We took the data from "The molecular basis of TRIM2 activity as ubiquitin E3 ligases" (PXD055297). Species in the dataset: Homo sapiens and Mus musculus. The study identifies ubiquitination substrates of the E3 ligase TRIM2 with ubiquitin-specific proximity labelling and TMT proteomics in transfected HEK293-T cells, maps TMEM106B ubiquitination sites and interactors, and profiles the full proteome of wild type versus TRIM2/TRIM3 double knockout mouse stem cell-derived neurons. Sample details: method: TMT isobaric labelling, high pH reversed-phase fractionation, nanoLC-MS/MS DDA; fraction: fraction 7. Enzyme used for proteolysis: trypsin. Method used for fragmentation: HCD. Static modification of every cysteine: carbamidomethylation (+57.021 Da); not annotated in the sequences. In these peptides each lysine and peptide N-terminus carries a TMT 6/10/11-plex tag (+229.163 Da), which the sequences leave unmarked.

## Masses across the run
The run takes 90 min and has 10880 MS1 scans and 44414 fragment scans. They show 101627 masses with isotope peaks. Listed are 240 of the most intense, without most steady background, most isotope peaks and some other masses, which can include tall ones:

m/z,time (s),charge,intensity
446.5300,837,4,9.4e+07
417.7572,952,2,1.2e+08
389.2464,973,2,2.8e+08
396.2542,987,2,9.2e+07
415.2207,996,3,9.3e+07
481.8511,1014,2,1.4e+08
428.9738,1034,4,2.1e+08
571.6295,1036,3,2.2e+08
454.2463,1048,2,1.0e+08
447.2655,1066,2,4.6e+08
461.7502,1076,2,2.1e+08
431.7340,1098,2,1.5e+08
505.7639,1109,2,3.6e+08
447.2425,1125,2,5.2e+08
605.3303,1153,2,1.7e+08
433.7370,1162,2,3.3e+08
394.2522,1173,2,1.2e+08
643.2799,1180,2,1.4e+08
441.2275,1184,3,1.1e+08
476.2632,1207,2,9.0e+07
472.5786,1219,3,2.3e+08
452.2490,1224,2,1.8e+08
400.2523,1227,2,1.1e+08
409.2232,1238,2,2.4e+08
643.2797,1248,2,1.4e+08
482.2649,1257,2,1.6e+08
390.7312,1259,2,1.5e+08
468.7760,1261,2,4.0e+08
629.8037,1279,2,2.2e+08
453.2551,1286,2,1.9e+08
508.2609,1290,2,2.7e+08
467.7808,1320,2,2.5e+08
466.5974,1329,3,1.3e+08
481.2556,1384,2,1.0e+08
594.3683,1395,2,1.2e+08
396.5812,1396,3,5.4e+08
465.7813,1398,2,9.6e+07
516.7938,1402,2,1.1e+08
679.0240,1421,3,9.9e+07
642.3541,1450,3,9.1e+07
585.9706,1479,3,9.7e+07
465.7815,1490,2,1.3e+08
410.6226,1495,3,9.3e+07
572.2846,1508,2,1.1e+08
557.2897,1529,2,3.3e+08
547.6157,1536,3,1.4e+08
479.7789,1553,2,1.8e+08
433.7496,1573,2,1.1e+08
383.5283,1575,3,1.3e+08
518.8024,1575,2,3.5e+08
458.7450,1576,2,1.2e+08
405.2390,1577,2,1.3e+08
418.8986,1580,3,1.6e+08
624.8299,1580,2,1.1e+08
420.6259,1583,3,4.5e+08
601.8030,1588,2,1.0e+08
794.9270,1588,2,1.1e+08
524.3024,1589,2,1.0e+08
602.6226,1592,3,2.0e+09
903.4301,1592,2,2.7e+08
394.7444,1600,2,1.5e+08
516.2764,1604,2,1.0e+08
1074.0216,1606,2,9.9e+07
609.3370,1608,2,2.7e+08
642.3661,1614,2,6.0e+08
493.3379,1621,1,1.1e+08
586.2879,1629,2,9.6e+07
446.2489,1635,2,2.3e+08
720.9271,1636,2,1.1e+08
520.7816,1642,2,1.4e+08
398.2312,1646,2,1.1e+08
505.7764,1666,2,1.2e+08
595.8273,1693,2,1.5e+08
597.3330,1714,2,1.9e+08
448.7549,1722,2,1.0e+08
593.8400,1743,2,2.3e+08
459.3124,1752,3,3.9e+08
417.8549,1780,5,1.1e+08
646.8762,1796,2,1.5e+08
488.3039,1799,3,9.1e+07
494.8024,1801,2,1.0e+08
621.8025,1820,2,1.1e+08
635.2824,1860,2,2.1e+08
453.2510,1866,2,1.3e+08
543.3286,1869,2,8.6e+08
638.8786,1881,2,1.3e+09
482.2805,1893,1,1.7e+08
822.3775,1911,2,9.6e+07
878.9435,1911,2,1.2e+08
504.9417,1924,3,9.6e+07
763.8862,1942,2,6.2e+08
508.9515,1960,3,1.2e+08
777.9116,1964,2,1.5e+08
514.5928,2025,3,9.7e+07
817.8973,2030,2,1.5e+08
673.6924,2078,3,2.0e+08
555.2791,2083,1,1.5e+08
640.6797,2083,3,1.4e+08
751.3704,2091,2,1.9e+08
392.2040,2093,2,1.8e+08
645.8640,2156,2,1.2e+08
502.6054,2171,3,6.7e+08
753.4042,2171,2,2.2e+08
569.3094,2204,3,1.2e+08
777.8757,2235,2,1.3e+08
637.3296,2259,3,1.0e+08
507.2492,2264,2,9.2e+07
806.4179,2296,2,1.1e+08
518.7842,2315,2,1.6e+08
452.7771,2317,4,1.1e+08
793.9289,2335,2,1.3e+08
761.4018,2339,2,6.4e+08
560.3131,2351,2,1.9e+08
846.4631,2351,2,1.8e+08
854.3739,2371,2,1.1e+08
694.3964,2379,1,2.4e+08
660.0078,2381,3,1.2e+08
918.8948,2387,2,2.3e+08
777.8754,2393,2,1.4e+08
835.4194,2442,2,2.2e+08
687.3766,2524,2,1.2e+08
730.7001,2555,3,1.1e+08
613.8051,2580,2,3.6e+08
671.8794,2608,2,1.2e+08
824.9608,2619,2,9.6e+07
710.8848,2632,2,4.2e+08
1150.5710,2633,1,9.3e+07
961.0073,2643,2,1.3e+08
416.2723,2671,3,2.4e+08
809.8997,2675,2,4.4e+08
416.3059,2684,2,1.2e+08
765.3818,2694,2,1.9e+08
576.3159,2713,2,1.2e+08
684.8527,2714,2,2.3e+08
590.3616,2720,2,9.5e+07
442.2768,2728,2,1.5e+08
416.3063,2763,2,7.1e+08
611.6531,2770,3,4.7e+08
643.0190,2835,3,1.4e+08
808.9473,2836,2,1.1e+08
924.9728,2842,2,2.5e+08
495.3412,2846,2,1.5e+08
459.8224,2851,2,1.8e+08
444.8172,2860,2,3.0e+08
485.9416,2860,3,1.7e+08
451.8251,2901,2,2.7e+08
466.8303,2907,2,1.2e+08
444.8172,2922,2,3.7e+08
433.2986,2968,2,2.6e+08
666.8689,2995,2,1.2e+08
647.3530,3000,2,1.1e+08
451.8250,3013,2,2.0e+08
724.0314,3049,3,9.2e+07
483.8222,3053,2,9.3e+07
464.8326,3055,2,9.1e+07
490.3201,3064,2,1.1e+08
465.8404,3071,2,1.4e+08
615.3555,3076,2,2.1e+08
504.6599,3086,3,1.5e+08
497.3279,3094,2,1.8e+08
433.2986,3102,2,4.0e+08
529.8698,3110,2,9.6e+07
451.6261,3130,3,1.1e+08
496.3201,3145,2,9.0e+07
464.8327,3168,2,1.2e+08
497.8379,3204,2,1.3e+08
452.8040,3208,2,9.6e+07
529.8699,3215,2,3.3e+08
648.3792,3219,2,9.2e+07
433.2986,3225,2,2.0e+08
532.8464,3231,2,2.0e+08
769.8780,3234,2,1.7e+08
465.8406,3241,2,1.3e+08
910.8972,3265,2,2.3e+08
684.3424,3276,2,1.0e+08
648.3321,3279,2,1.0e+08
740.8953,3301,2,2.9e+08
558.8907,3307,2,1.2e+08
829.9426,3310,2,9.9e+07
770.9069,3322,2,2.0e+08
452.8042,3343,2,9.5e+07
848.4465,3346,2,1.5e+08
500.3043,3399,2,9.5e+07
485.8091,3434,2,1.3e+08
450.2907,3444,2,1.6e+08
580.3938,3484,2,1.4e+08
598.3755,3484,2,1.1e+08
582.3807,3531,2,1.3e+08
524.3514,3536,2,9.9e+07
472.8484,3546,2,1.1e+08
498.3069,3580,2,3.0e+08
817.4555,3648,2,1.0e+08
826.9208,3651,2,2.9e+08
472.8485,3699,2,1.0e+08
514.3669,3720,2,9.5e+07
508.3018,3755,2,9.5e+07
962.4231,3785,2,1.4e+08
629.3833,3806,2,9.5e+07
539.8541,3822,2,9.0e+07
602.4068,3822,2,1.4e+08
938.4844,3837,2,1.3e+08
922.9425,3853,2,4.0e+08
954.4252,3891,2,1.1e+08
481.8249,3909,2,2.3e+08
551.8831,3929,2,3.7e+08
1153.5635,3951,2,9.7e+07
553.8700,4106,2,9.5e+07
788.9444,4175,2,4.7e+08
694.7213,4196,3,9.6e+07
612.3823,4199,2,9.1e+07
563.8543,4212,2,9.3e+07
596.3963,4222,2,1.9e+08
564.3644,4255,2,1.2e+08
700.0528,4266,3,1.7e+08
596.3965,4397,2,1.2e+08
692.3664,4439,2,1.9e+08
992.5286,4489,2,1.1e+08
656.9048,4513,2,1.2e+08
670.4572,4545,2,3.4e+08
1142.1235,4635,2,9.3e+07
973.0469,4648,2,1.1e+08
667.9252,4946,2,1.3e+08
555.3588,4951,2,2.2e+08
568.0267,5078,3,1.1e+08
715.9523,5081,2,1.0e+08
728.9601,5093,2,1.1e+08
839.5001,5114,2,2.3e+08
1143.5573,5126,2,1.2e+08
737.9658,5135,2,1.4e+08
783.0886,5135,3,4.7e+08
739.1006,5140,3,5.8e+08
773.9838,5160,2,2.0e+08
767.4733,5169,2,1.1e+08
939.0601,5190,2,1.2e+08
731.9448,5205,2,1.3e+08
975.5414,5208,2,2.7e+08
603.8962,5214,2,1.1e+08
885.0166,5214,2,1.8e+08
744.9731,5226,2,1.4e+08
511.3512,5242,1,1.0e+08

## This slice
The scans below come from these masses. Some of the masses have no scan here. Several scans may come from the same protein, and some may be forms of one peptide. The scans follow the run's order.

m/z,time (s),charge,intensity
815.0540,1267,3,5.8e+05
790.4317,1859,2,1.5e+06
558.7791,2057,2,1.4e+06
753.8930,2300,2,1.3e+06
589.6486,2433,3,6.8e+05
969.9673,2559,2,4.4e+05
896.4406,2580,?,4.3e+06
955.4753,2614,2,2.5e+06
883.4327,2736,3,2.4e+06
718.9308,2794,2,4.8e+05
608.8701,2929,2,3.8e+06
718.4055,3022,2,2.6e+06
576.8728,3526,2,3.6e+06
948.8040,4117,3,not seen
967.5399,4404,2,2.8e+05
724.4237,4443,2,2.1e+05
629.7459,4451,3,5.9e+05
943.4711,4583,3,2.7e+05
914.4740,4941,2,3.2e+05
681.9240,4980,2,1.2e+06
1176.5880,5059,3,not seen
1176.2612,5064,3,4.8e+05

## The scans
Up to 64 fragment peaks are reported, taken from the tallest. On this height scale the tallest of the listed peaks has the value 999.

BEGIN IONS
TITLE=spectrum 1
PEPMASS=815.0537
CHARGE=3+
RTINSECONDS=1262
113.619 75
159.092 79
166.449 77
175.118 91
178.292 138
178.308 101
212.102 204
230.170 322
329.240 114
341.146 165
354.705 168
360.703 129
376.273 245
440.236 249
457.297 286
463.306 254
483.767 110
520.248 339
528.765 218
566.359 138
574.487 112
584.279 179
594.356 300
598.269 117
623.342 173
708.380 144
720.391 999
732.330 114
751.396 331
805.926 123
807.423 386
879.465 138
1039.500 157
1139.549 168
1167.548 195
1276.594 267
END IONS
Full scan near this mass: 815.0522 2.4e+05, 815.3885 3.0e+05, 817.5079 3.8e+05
Rank 1: VQHNGNCQPNEESPCSK
Probability: 0.99
Protein: Splicing regulatory glutamine/lysine-rich protein 1 (Srek1, Q8BZX4)
Assignments: {"720.391": "y4", "807.423": "y5", "520.248": "b7 2+", "230.170": "cleaved tag", "594.356": "b3", "457.297": "b2", "1276.594": "y9", "463.306": "y2", "440.236": "b6 2+", "376.273": "y1", "212.102": "int(PN)", "1167.548": "b8", "584.279": "b8 2+", "623.342": "y3", "354.705": "b4 2+", "341.146": "int(PNE)", "1039.500": "b7", "566.359": "a3", "879.465": "b6", "360.703": "y4 2+", "329.240": "b1"}

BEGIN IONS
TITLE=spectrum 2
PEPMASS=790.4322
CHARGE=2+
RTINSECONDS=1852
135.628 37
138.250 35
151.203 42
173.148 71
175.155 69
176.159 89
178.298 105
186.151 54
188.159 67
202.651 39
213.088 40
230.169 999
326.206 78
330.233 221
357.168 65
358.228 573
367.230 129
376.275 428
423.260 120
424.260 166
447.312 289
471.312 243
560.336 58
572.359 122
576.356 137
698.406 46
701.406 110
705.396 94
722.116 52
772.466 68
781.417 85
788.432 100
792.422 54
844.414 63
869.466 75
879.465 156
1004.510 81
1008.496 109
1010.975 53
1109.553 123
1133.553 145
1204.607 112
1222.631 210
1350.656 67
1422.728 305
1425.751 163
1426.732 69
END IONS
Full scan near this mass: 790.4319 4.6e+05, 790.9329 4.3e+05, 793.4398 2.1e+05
Rank 1: QLTESSEEAK
Probability: 0.99
Protein: Nuclear autoantigenic sperm protein (Nasp, Q99MD9)
Assignments: {"230.169": "cleaved tag", "358.228": "b1", "376.275": "y1", "447.312": "y2", "471.312": "b2", "330.233": "a1", "1222.631": "y9", "879.465": "y6", "1133.553": "b8", "576.356": "y3", "1109.553": "y8", "572.359": "b3", "1204.607": "b9", "701.406": "b4", "1008.496": "y7", "788.432": "b5", "705.396": "y4", "781.417": "precursor-H2O 2+", "1004.510": "b7", "792.422": "y5"}

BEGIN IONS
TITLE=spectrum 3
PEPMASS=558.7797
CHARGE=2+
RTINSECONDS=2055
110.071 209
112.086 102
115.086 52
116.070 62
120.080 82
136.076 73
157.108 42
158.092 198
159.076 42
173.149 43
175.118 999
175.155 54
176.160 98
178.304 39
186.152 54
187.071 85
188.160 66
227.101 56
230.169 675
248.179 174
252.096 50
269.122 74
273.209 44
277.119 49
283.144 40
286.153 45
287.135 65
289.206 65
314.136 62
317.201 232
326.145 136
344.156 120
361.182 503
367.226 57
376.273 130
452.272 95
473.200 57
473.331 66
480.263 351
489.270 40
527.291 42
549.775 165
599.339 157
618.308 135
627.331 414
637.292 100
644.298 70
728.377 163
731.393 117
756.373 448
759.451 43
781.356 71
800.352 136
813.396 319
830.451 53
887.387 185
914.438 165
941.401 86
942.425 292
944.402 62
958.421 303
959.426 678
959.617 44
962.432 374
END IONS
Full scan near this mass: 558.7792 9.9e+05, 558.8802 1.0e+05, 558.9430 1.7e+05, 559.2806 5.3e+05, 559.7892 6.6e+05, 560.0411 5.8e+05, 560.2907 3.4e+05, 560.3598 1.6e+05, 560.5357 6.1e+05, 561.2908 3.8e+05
Rank 1: SYFEGER
Probability: 0.98
Protein: Protein kinase C-binding protein NELL2 (Nell2, Q61220)
Assignments: {"175.118": "y1", "230.169": "cleaved tag", "361.182": "y3", "756.373": "b4", "627.331": "b3", "480.263": "b2", "813.396": "b5", "317.201": "b1", "158.092": "y1-NH3", "549.775": "precursor-H2O 2+", "728.377": "a4", "599.339": "a3", "800.352": "y6", "344.156": "y3-NH3", "112.086": "imm. R-NH3", "637.292": "y5", "452.272": "a2", "187.071": "int(EG)", "120.080": "imm. F", "136.076": "imm. Y", "287.135": "y2-NH3", "289.206": "a1", "473.200": "y4-NH3", "277.119": "int(FE)", "286.153": "y2-H2O", "157.108": "y1-H2O", "159.076": "int(EG-CO)"}

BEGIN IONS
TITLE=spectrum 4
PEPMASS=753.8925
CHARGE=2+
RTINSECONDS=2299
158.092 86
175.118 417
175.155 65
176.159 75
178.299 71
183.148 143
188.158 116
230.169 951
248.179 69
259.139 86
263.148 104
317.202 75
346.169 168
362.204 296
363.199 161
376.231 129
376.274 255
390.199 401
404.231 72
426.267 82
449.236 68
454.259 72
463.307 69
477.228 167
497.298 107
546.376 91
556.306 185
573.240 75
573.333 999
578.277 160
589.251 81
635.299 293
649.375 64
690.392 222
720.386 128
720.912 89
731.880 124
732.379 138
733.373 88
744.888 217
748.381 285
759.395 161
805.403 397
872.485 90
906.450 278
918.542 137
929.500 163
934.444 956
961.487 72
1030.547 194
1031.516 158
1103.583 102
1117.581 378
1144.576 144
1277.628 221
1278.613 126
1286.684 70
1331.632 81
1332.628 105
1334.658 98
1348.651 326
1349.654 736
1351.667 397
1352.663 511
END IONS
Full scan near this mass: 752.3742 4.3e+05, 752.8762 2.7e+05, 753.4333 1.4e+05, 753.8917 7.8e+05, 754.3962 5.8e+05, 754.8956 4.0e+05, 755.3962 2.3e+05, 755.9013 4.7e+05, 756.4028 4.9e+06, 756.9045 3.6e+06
Rank 1: CSTGLGEPISTR
Probability: 0.99
Protein: Serine/threonine-protein kinase WNK2 (Wnk2, Q3UH66)
Assignments: {"573.333": "y5", "934.444": "b7", "230.169": "cleaved tag", "175.118": "y1", "390.199": "b1", "805.403": "b6", "1117.581": "y11", "362.204": "a1", "635.299": "b4", "748.381": "b5", "906.450": "a7", "744.888": "precursor-H2O 2+", "1030.547": "y10", "556.306": "y5-NH3", "346.169": "y3-NH3", "477.228": "b2", "929.500": "y9", "363.199": "y3", "759.395": "y7", "578.277": "b3", "1144.576": "b9", "720.386": "a5", "872.485": "y8", "158.092": "y1-NH3", "259.139": "y2-NH3", "449.236": "a2"}

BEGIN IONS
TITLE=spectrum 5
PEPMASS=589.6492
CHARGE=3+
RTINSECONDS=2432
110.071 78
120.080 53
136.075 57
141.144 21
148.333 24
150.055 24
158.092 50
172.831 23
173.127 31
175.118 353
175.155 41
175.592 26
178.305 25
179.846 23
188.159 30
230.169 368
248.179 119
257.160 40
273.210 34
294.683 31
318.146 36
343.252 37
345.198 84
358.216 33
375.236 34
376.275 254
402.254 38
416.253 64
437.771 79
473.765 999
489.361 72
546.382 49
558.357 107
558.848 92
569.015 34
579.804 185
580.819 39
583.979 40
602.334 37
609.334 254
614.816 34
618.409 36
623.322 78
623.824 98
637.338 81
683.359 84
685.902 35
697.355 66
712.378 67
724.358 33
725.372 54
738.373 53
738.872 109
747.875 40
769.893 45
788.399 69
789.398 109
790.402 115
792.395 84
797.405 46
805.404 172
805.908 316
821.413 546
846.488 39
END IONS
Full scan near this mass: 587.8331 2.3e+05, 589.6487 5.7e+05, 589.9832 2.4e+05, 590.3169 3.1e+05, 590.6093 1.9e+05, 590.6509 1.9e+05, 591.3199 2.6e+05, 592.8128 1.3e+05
Rank 1: DKEDPDSFTVR
Probability: 0.99
Protein: 1-phosphatidylinositol 4,5-bisphosphate phosphodiesterase eta-1 (Plch1, Q4KWH5)
Assignments: {"473.765": "b4 2+", "821.413": "y7", "230.169": "cleaved tag", "175.118": "y1", "609.334": "y5", "579.804": "b6 2+", "738.872": "b9-NH3 2+", "623.824": "b7 2+ isotope", "345.198": "b1", "623.322": "b7 2+", "788.399": "b10-NH3 2+", "416.253": "b3 2+", "120.080": "imm. F", "738.373": "b9-H2O 2+", "158.092": "y1-NH3", "257.160": "y2-NH3", "583.979": "precursor-NH3 3+", "602.334": "int(KED)", "375.236": "y3", "614.816": "b7-NH3 2+", "724.358": "y6"}

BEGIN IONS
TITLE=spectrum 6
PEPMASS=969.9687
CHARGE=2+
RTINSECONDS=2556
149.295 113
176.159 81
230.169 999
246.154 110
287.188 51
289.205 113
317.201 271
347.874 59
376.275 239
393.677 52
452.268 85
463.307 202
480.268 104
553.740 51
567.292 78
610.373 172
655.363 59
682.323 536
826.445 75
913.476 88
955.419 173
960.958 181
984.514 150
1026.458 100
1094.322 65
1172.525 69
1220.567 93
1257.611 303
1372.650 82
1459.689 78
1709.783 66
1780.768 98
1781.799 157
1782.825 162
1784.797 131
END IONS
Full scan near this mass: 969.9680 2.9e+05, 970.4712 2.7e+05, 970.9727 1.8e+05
Rank 1: SYSDGSEASSEFSK
Probability: 0.99
Protein: Oxysterol-binding protein-related protein 3 (Osbpl3, Q9DBS9)
Assignments: {"230.169": "cleaved tag", "682.323": "b4", "1257.611": "y10", "317.201": "b1", "376.275": "y1", "463.307": "y2", "960.958": "precursor-H2O 2+", "955.419": "b7", "610.373": "y3", "984.514": "y7", "289.205": "a1", "480.268": "b2", "1026.458": "b8", "913.476": "y6", "452.268": "a2", "1372.650": "y11", "1459.689": "y12", "567.292": "b3", "826.445": "y5"}

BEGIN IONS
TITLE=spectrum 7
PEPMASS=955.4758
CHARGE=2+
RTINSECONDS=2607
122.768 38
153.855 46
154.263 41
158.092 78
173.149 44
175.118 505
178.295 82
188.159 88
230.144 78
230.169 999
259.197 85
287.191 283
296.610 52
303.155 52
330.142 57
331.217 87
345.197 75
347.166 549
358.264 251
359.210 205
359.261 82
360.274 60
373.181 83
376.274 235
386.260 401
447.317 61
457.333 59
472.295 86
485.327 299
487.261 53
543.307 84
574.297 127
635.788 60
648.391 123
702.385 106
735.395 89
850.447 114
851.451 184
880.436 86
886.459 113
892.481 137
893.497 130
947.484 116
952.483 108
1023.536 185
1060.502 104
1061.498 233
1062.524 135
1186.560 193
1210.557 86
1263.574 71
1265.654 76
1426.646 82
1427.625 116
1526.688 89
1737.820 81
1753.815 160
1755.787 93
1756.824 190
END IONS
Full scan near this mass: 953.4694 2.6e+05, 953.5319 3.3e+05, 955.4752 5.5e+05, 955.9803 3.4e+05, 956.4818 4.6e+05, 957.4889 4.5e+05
Rank 1: GVVYSDTALQGQDGDR
Probability: 0.90
Protein: Death domain-containing membrane protein NRADD (Nradd, Q8CJ26)
Assignments: {"230.169": "cleaved tag", "347.166": "y3", "175.118": "y1", "386.260": "b2", "485.327": "b3", "287.191": "b1", "358.264": "a2", "648.391": "b4", "850.447": "b6", "1060.502": "y10", "259.197": "a1", "158.092": "y1-NH3", "457.333": "a3", "330.142": "y3-NH3"}

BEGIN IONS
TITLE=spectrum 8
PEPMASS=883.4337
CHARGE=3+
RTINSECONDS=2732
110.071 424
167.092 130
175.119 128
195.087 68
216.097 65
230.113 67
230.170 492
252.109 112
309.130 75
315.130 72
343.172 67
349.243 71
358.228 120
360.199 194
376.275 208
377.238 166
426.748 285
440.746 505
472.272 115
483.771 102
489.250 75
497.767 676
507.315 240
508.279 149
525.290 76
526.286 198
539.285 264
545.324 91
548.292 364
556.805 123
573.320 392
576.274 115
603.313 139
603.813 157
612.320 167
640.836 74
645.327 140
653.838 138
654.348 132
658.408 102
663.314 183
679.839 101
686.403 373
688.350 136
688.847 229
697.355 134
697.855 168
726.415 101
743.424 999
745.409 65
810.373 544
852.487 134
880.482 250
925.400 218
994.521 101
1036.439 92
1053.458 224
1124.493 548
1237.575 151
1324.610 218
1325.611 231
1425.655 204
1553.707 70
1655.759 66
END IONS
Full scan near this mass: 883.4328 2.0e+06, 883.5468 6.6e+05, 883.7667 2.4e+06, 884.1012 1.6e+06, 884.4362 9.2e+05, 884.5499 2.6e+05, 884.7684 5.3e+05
Rank 1: QNTLGHNTQTSIAQDFSSEQGR
Probability: 0.99
Protein: Homeobox protein Hox-C6 (Hoxc6, P10629)
Assignments: {"743.424": "b5", "497.767": "b7 2+", "1124.493": "y10", "810.373": "y7", "440.746": "b6 2+", "230.170": "cleaved tag", "110.071": "imm. H", "573.320": "b3", "686.403": "b4", "548.292": "b8 2+", "539.285": "b8-H2O 2+", "880.482": "b6", "1325.611": "y12 isotope", "1053.458": "y9", "925.400": "y8", "1324.610": "y12", "1425.655": "y13", "360.199": "y3", "697.855": "b11-H2O 2+ isotope", "612.320": "b9 2+", "603.813": "b9-H2O 2+ isotope", "1237.575": "y11", "603.313": "b9-H2O 2+", "653.838": "b10-H2O 2+", "697.355": "b11-H2O 2+", "852.487": "a6", "167.092": "int(GH-CO)", "175.119": "y1", "358.228": "b1", "472.272": "b2", "576.274": "y5", "252.109": "int(HN)", "658.408": "a4", "994.521": "b7", "1036.439": "y9-NH3", "545.324": "a3", "309.130": "int(GHN)", "315.130": "int(AQD)", "1553.707": "y14", "195.087": "int(GH)", "230.113": "int(TQ)", "343.172": "y3-NH3", "216.097": "int(NT)"}

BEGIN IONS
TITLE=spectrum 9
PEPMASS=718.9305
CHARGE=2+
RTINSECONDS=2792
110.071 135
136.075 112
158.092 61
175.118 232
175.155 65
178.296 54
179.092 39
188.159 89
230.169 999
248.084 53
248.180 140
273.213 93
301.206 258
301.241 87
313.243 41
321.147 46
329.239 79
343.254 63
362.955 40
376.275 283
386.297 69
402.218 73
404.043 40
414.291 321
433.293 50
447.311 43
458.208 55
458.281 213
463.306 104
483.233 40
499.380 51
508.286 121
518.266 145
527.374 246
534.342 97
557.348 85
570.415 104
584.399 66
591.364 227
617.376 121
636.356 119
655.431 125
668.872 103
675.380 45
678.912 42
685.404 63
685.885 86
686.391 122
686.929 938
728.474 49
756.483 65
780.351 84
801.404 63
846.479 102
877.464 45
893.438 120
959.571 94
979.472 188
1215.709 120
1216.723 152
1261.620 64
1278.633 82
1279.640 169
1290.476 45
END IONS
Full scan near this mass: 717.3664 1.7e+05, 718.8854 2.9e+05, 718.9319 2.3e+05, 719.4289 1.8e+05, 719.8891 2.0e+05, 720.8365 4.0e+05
Rank 1: ALLQTM(ox)ASK
Probability: 0.99
Protein: HEAT repeat-containing protein 3 (Heatr3, Q8BQM4)
Assignments: {"230.169": "cleaved tag", "686.929": "precursor-CH4SO 2+", "414.291": "b2", "376.275": "y1", "301.206": "b1", "527.374": "b3", "655.431": "b4", "617.376": "y4-CH4SO", "463.306": "y2", "534.342": "y3", "959.571": "y7-CH4SO", "273.213": "a1", "386.297": "a2", "756.483": "b5", "499.380": "a3"}

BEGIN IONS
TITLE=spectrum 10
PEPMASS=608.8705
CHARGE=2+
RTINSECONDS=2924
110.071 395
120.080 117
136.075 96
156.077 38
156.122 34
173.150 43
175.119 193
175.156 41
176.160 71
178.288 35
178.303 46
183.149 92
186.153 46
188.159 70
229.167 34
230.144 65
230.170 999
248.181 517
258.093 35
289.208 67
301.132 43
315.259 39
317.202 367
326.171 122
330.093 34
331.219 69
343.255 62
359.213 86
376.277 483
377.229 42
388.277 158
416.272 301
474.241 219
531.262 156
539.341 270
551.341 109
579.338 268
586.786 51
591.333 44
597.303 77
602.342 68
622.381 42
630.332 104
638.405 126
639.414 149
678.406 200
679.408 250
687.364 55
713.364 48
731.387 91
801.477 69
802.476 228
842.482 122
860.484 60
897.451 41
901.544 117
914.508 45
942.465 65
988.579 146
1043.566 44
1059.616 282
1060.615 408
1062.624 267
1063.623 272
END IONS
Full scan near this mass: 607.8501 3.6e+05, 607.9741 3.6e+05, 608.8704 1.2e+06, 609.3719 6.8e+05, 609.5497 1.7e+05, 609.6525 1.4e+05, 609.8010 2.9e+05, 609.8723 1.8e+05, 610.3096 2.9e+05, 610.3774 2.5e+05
Rank 1: none found

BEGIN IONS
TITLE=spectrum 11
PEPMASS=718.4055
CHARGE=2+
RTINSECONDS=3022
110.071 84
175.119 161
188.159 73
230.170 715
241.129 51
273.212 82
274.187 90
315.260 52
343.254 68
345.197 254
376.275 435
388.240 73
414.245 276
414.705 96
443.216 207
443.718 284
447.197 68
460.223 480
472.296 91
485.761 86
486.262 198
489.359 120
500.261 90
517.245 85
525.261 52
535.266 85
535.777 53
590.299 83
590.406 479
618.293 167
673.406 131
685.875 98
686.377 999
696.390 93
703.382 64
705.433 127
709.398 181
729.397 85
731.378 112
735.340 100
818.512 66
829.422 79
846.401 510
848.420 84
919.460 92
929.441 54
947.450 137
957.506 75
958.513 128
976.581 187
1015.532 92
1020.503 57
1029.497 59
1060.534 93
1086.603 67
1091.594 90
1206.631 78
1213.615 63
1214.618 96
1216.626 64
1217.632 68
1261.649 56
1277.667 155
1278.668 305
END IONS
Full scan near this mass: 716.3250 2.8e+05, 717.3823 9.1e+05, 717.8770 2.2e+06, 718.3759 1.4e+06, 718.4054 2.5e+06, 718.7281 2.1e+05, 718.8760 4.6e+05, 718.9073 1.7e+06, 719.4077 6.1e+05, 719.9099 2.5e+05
Rank 1: DDGTLDTLK
Probability: 0.99
Protein: HEAT repeat-containing protein 3 (Heatr3, Q8BQM4)
Assignments: {"230.170": "cleaved tag", "846.401": "b6", "460.223": "b2", "590.406": "y3", "376.275": "y1", "345.197": "b1", "976.581": "y7", "709.398": "precursor-H2O 2+", "618.293": "b4", "947.450": "b7", "705.433": "y4", "489.359": "y2", "731.378": "b5", "1060.534": "b8", "919.460": "a7", "517.245": "b3", "590.299": "a4", "818.512": "y5", "703.382": "a5", "929.441": "b7-H2O"}

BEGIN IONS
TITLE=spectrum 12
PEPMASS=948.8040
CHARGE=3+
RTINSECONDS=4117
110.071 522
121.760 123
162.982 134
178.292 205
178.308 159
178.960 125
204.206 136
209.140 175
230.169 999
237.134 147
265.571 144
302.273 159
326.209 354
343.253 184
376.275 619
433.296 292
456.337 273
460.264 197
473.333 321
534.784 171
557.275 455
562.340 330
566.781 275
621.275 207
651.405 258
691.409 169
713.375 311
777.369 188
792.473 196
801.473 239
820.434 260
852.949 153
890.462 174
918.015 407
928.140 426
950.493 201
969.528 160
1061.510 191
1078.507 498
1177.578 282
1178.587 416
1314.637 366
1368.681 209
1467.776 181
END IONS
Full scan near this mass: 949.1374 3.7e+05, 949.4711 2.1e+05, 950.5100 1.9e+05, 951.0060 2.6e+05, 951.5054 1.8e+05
Rank 1: M(ox)EN(deam)GVLGNALEGVHVEEEEGEK
Probability: 0.90
Protein: Nuclear autoantigenic sperm protein (Nasp, Q99MD9)
Assignments: {"230.169": "cleaved tag", "376.275": "y1", "110.071": "imm. H", "1078.507": "y7", "557.275": "b3-CH4SO", "1314.637": "y9", "562.340": "y3", "1177.578": "y8", "820.434": "y5", "621.275": "b3", "1061.510": "b8", "777.369": "b5", "890.462": "b6"}

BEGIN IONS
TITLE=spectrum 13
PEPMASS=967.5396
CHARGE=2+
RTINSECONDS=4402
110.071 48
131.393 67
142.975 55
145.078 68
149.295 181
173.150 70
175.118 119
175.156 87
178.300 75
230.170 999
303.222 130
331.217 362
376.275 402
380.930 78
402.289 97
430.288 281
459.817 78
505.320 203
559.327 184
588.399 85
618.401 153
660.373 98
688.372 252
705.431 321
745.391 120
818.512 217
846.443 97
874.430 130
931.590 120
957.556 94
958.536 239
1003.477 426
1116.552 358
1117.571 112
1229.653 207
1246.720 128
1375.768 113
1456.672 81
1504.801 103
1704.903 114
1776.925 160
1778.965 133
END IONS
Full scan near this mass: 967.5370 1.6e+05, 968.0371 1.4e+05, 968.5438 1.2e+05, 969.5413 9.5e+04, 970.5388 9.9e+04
Rank 1: TVEEGEEIISLEK
Probability: 0.99
Protein: Nuclear autoantigenic sperm protein (Nasp, Q99MD9)
Assignments: {"230.170": "cleaved tag", "1003.477": "b7", "376.275": "y1", "331.217": "b1", "1116.552": "b8", "705.431": "y4", "430.288": "b2", "688.372": "b4", "958.536": "precursor-H2O 2+", "818.512": "y5", "1229.653": "b9", "505.320": "y2", "559.327": "b3", "618.401": "y3", "303.222": "a1", "874.430": "b6", "1246.720": "y9", "745.391": "b5", "931.590": "y6", "1375.768": "y10", "1504.801": "y11", "660.373": "a4", "846.443": "a6", "402.289": "a2"}

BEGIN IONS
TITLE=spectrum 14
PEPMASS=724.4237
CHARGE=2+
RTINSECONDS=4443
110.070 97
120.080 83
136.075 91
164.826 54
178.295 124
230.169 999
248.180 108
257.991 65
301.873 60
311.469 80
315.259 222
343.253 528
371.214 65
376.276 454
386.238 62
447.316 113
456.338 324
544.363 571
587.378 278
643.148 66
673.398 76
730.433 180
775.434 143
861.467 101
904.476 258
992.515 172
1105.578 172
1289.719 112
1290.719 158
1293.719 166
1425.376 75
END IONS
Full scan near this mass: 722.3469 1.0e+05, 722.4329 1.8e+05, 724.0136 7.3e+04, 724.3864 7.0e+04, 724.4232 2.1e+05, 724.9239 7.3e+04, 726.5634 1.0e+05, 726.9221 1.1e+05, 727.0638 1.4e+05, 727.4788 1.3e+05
Rank 1: LLMMGEPAK
Probability: 0.99
Protein: Death domain-containing membrane protein NRADD (Nradd, Q8CJ26)
Assignments: {"230.169": "cleaved tag", "544.363": "y3", "343.253": "b1", "376.276": "y1", "456.338": "b2", "587.378": "b3", "904.476": "b6", "315.259": "a1", "730.433": "y5", "1105.578": "y8", "992.515": "y7", "775.434": "b5", "447.316": "y2", "861.467": "y6", "673.398": "y4"}

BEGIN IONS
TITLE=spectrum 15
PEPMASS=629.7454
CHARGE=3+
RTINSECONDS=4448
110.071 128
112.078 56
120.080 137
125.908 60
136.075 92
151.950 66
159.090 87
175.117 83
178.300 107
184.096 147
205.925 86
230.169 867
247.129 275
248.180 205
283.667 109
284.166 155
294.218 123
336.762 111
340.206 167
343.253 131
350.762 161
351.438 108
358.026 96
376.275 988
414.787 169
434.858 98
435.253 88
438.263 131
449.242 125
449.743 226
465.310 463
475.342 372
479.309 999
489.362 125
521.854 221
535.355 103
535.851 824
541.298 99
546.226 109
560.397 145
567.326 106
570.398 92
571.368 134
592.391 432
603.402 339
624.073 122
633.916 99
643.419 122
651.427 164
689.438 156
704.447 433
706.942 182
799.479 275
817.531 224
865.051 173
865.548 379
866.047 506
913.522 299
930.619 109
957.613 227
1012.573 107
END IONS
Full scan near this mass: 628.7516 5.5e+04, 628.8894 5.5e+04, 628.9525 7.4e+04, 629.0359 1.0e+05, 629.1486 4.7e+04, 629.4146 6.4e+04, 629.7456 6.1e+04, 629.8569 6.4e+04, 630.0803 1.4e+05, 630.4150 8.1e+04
Rank 1: KIQEILTQVK
Probability: 0.99
Protein: Insulin-like growth factor 2 mRNA-binding protein 3 (Igf2bp3, Q9CPN8)
Assignments: {"479.309": "b4 2+", "376.275": "y1", "230.169": "cleaved tag", "535.851": "b5 2+", "704.447": "y4", "592.391": "b6 2+", "475.342": "y2", "603.402": "y3", "957.613": "b4", "817.531": "y5", "706.942": "b8 2+", "414.787": "b3 2+", "350.762": "b2 2+", "294.218": "b1 2+", "624.073": "precursor-NH3 3+", "930.619": "y6", "633.916": "b7-H2O 2+"}

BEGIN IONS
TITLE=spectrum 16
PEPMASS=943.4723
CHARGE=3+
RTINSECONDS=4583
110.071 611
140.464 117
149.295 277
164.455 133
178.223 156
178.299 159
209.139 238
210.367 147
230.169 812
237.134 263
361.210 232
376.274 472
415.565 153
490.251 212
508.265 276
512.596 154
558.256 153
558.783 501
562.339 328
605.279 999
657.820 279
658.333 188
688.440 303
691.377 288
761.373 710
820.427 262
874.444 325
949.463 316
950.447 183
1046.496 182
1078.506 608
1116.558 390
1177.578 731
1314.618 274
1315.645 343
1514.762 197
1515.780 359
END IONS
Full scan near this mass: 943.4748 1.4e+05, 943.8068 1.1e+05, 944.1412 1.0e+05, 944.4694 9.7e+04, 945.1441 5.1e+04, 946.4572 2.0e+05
Against scan 12, this peptide measures about 16.00 Da lighter. Recurring here: scan 12's y1, y3, y5, y7, y8 and y9. Moved by the same mass: that scan's b3 to 605.279, b5 to 761.373.
Rank 1: MEN(deam)GVLGNALEGVHVEEEEGEK
Probability: 0.99
Protein: Nuclear autoantigenic sperm protein (Nasp, Q99MD9)
Assignments: {"605.279": "b3", "230.169": "cleaved tag", "1177.578": "y8", "761.373": "b5", "110.071": "imm. H", "1078.506": "y7", "376.274": "y1", "1116.558": "b9", "562.339": "y3", "874.444": "b6", "949.463": "y6", "691.377": "y4", "657.820": "y9 2+", "1314.618": "y9", "237.134": "int(VH)", "820.427": "y5", "209.139": "int(VH-CO)", "361.210": "b1", "490.251": "b2", "1514.762": "b13"}

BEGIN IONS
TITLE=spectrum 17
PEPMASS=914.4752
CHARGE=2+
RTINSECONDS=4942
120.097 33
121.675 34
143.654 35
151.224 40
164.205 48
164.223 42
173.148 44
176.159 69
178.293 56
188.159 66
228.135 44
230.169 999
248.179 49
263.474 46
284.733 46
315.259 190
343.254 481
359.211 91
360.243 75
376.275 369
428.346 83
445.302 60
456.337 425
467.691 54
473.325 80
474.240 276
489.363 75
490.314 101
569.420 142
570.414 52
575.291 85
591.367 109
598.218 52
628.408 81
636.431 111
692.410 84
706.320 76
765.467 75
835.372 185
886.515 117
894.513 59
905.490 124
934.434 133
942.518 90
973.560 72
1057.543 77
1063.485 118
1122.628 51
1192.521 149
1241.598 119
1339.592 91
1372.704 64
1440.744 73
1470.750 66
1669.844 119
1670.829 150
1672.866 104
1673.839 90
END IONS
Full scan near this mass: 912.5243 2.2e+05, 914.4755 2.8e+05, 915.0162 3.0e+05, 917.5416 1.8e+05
Rank 1: EDTMEVEEFLK
Probability: 0.99
Protein: Tyrosine-protein kinase ABL2 (Abl2, Q4JIM5) (or a close relative)
Assignments: {"230.169": "cleaved tag", "376.275": "y1", "474.240": "b2", "835.372": "b5", "1192.521": "b8", "934.434": "b6", "1063.485": "b7", "636.431": "y3", "1339.592": "b9", "359.211": "b1", "575.291": "b3", "706.320": "b4", "765.467": "y4", "489.363": "y2", "894.513": "y5", "1122.628": "y7"}

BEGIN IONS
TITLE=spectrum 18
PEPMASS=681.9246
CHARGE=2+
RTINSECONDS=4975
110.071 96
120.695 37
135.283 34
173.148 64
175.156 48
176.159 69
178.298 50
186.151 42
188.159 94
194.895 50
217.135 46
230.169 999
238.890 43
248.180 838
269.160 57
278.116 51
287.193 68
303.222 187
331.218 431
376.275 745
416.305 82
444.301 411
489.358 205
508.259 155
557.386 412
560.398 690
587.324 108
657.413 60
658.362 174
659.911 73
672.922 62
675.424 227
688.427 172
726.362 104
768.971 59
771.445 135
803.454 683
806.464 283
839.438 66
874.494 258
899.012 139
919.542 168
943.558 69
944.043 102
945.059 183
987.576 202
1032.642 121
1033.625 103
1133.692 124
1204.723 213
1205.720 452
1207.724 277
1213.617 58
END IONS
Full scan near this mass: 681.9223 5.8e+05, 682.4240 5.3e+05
Rank 1: TLLMDALK
Probability: 0.99
Protein: RNA N(6)-adenosine-methyltransferase METTL16 (Mettl16, Q9CQG2)
Assignments: {"230.169": "cleaved tag", "376.275": "y1", "560.398": "y3", "803.454": "b5", "331.218": "b1", "557.386": "b3", "444.301": "b2", "806.464": "y5", "874.494": "b6", "675.424": "y4", "489.358": "y2", "987.576": "b7", "303.222": "a1", "688.427": "b4", "919.542": "y6", "1032.642": "y7", "416.305": "a2", "672.922": "precursor-H2O 2+", "657.413": "y4-H2O"}

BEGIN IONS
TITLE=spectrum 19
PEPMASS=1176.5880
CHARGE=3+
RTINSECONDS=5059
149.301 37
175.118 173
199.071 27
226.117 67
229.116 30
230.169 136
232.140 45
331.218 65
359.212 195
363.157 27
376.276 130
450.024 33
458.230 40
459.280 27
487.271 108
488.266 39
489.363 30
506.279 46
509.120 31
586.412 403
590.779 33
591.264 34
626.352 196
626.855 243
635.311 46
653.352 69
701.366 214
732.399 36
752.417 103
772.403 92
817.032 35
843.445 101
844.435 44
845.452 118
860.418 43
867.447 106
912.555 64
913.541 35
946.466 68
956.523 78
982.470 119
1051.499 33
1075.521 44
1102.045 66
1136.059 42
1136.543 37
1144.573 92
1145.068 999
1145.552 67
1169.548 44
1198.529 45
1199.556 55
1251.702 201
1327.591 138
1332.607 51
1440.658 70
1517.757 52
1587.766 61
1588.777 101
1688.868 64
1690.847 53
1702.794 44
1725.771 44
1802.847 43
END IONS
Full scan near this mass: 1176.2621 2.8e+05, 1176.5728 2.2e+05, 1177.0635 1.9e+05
Rank 1: EFFVDDSEEIVEGIPQ(deam)PDPNQPKPEGR
Probability: 0.75
Other candidates: EFFVDDSEEIVEGIPQPDPNQPKPEGR as its M+1 isotope, probability 0.15
The extra dalton could be deamidation or an isotope peak.
Protein: Disco-interacting protein 2 homolog B (Dip2b, Q3UH60)
Assignments, taking the likeliest candidate: {"626.855": "y9 2+ isotope", "1251.702": "y9", "626.352": "y9 2+", "359.212": "b1", "175.118": "y1", "1327.591": "b9", "230.169": "cleaved tag", "982.470": "b6", "845.452": "y13 2+", "867.447": "b5", "752.417": "b4", "1440.658": "b10", "653.352": "b3", "331.218": "a1", "912.555": "y6", "506.279": "b2", "232.140": "y2", "1198.529": "b8", "1725.771": "b13", "458.230": "y4", "488.266": "b2-H2O", "732.399": "y11 2+", "1051.499": "b7-H2O"}

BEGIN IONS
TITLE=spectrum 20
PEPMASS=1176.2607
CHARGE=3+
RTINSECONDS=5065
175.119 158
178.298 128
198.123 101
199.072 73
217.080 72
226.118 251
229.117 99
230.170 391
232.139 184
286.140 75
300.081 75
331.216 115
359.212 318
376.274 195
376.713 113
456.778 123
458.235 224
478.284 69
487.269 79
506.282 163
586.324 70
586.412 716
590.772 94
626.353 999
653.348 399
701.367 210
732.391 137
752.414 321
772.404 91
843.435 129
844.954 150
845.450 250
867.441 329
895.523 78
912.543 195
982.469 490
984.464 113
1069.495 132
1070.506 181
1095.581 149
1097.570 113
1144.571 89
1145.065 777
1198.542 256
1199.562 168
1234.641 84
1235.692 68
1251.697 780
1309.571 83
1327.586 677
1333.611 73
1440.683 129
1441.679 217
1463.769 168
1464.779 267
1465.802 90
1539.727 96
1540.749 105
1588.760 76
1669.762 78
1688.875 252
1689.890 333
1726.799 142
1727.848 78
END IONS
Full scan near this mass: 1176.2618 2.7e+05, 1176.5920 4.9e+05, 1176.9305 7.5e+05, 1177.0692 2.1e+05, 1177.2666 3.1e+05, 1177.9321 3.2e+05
Rank 1: EFFVDDSEEIVEGIPQPDPNQPKPEGR
Probability: 0.99
Protein: Disco-interacting protein 2 homolog B (Dip2b, Q3UH60)
Assignments: {"626.353": "y9 2+", "1251.697": "y9", "1327.586": "b9", "982.469": "b6", "653.348": "b3", "230.170": "cleaved tag", "1689.890": "y13 isotope", "867.441": "b5", "752.414": "b4", "359.212": "b1", "1464.779": "y11 isotope", "1198.542": "b8", "1688.875": "y13", "226.118": "int(PQ)", "845.450": "y13 2+ isotope", "458.235": "y4", "1441.679": "b10 isotope", "912.543": "y6", "232.139": "y2", "1463.769": "y11", "506.282": "b2", "175.119": "y1", "844.954": "y13 2+", "732.391": "y11 2+", "1069.495": "b7", "1440.683": "b10", "456.778": "y6 2+", "331.216": "a1", "198.123": "int(PQ-CO)", "229.117": "int(VE)", "1539.727": "b11", "1309.571": "b9-H2O", "895.523": "y6-NH3", "286.140": "int(VEG)", "199.072": "int(SE-H2O)", "217.080": "int(SE)", "478.284": "a2"}

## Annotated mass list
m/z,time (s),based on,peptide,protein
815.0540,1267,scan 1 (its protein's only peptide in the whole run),VQHNGNCQPNEESPCSK,Srek1 (rests on one peptide)
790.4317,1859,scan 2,QLTESSEEAK,Nasp
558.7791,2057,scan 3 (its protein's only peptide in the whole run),SYFEGER,Nell2 (rests on one peptide)
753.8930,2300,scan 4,CSTGLGEPISTR,Wnk2
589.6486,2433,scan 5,DKEDPDSFTVR,Plch1
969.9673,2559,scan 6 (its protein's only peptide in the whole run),SYSDGSEASSEFSK,Osbpl3 (rests on one peptide)
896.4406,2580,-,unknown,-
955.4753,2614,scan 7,GVVYSDTALQGQDGDR,Nradd
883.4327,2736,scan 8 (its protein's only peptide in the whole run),QNTLGHNTQTSIAQDFSSEQGR,Hoxc6 (rests on one peptide)
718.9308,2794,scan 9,ALLQTM(ox)ASK,Heatr3
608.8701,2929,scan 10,unknown,-
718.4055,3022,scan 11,DDGTLDTLK,Heatr3
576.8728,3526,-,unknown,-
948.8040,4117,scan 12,M(ox)EN(deam)GVLGNALEGVHVEEEEGEK,Nasp
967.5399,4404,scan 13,TVEEGEEIISLEK,Nasp
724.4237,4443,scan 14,LLMMGEPAK,Nradd
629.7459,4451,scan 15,KIQEILTQVK,Igf2bp3
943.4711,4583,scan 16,MEN(deam)GVLGNALEGVHVEEEEGEK,Nasp
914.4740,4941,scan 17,EDTMEVEEFLK,Abl2 (or a close relative)
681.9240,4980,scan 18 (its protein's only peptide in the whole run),TLLMDALK,Mettl16 (rests on one peptide)
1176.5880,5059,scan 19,EFFVDDSEEIVEGIPQ(deam)PDPNQPKPEGR (uncertain),Dip2b
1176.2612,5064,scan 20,EFFVDDSEEIVEGIPQPDPNQPKPEGR,Dip2b

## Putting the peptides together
- Scans 2, 12, 13 and 16: 3 peptides of Nuclear autoantigenic sperm protein (Nasp, Q99MD9). These scans cover residues 101-122, 204-213 and 256-268 of its 773 residues.
- Scans 7 and 14: 2 peptides of Death domain-containing membrane protein NRADD (Nradd, Q8CJ26). These scans cover residues 8-23 and 148-156 of its 228 residues.
- Scans 9 and 11: 2 peptides of HEAT repeat-containing protein 3 (Heatr3, Q8BQM4). These scans cover residues 520-528 and 572-580 of its 679 residues.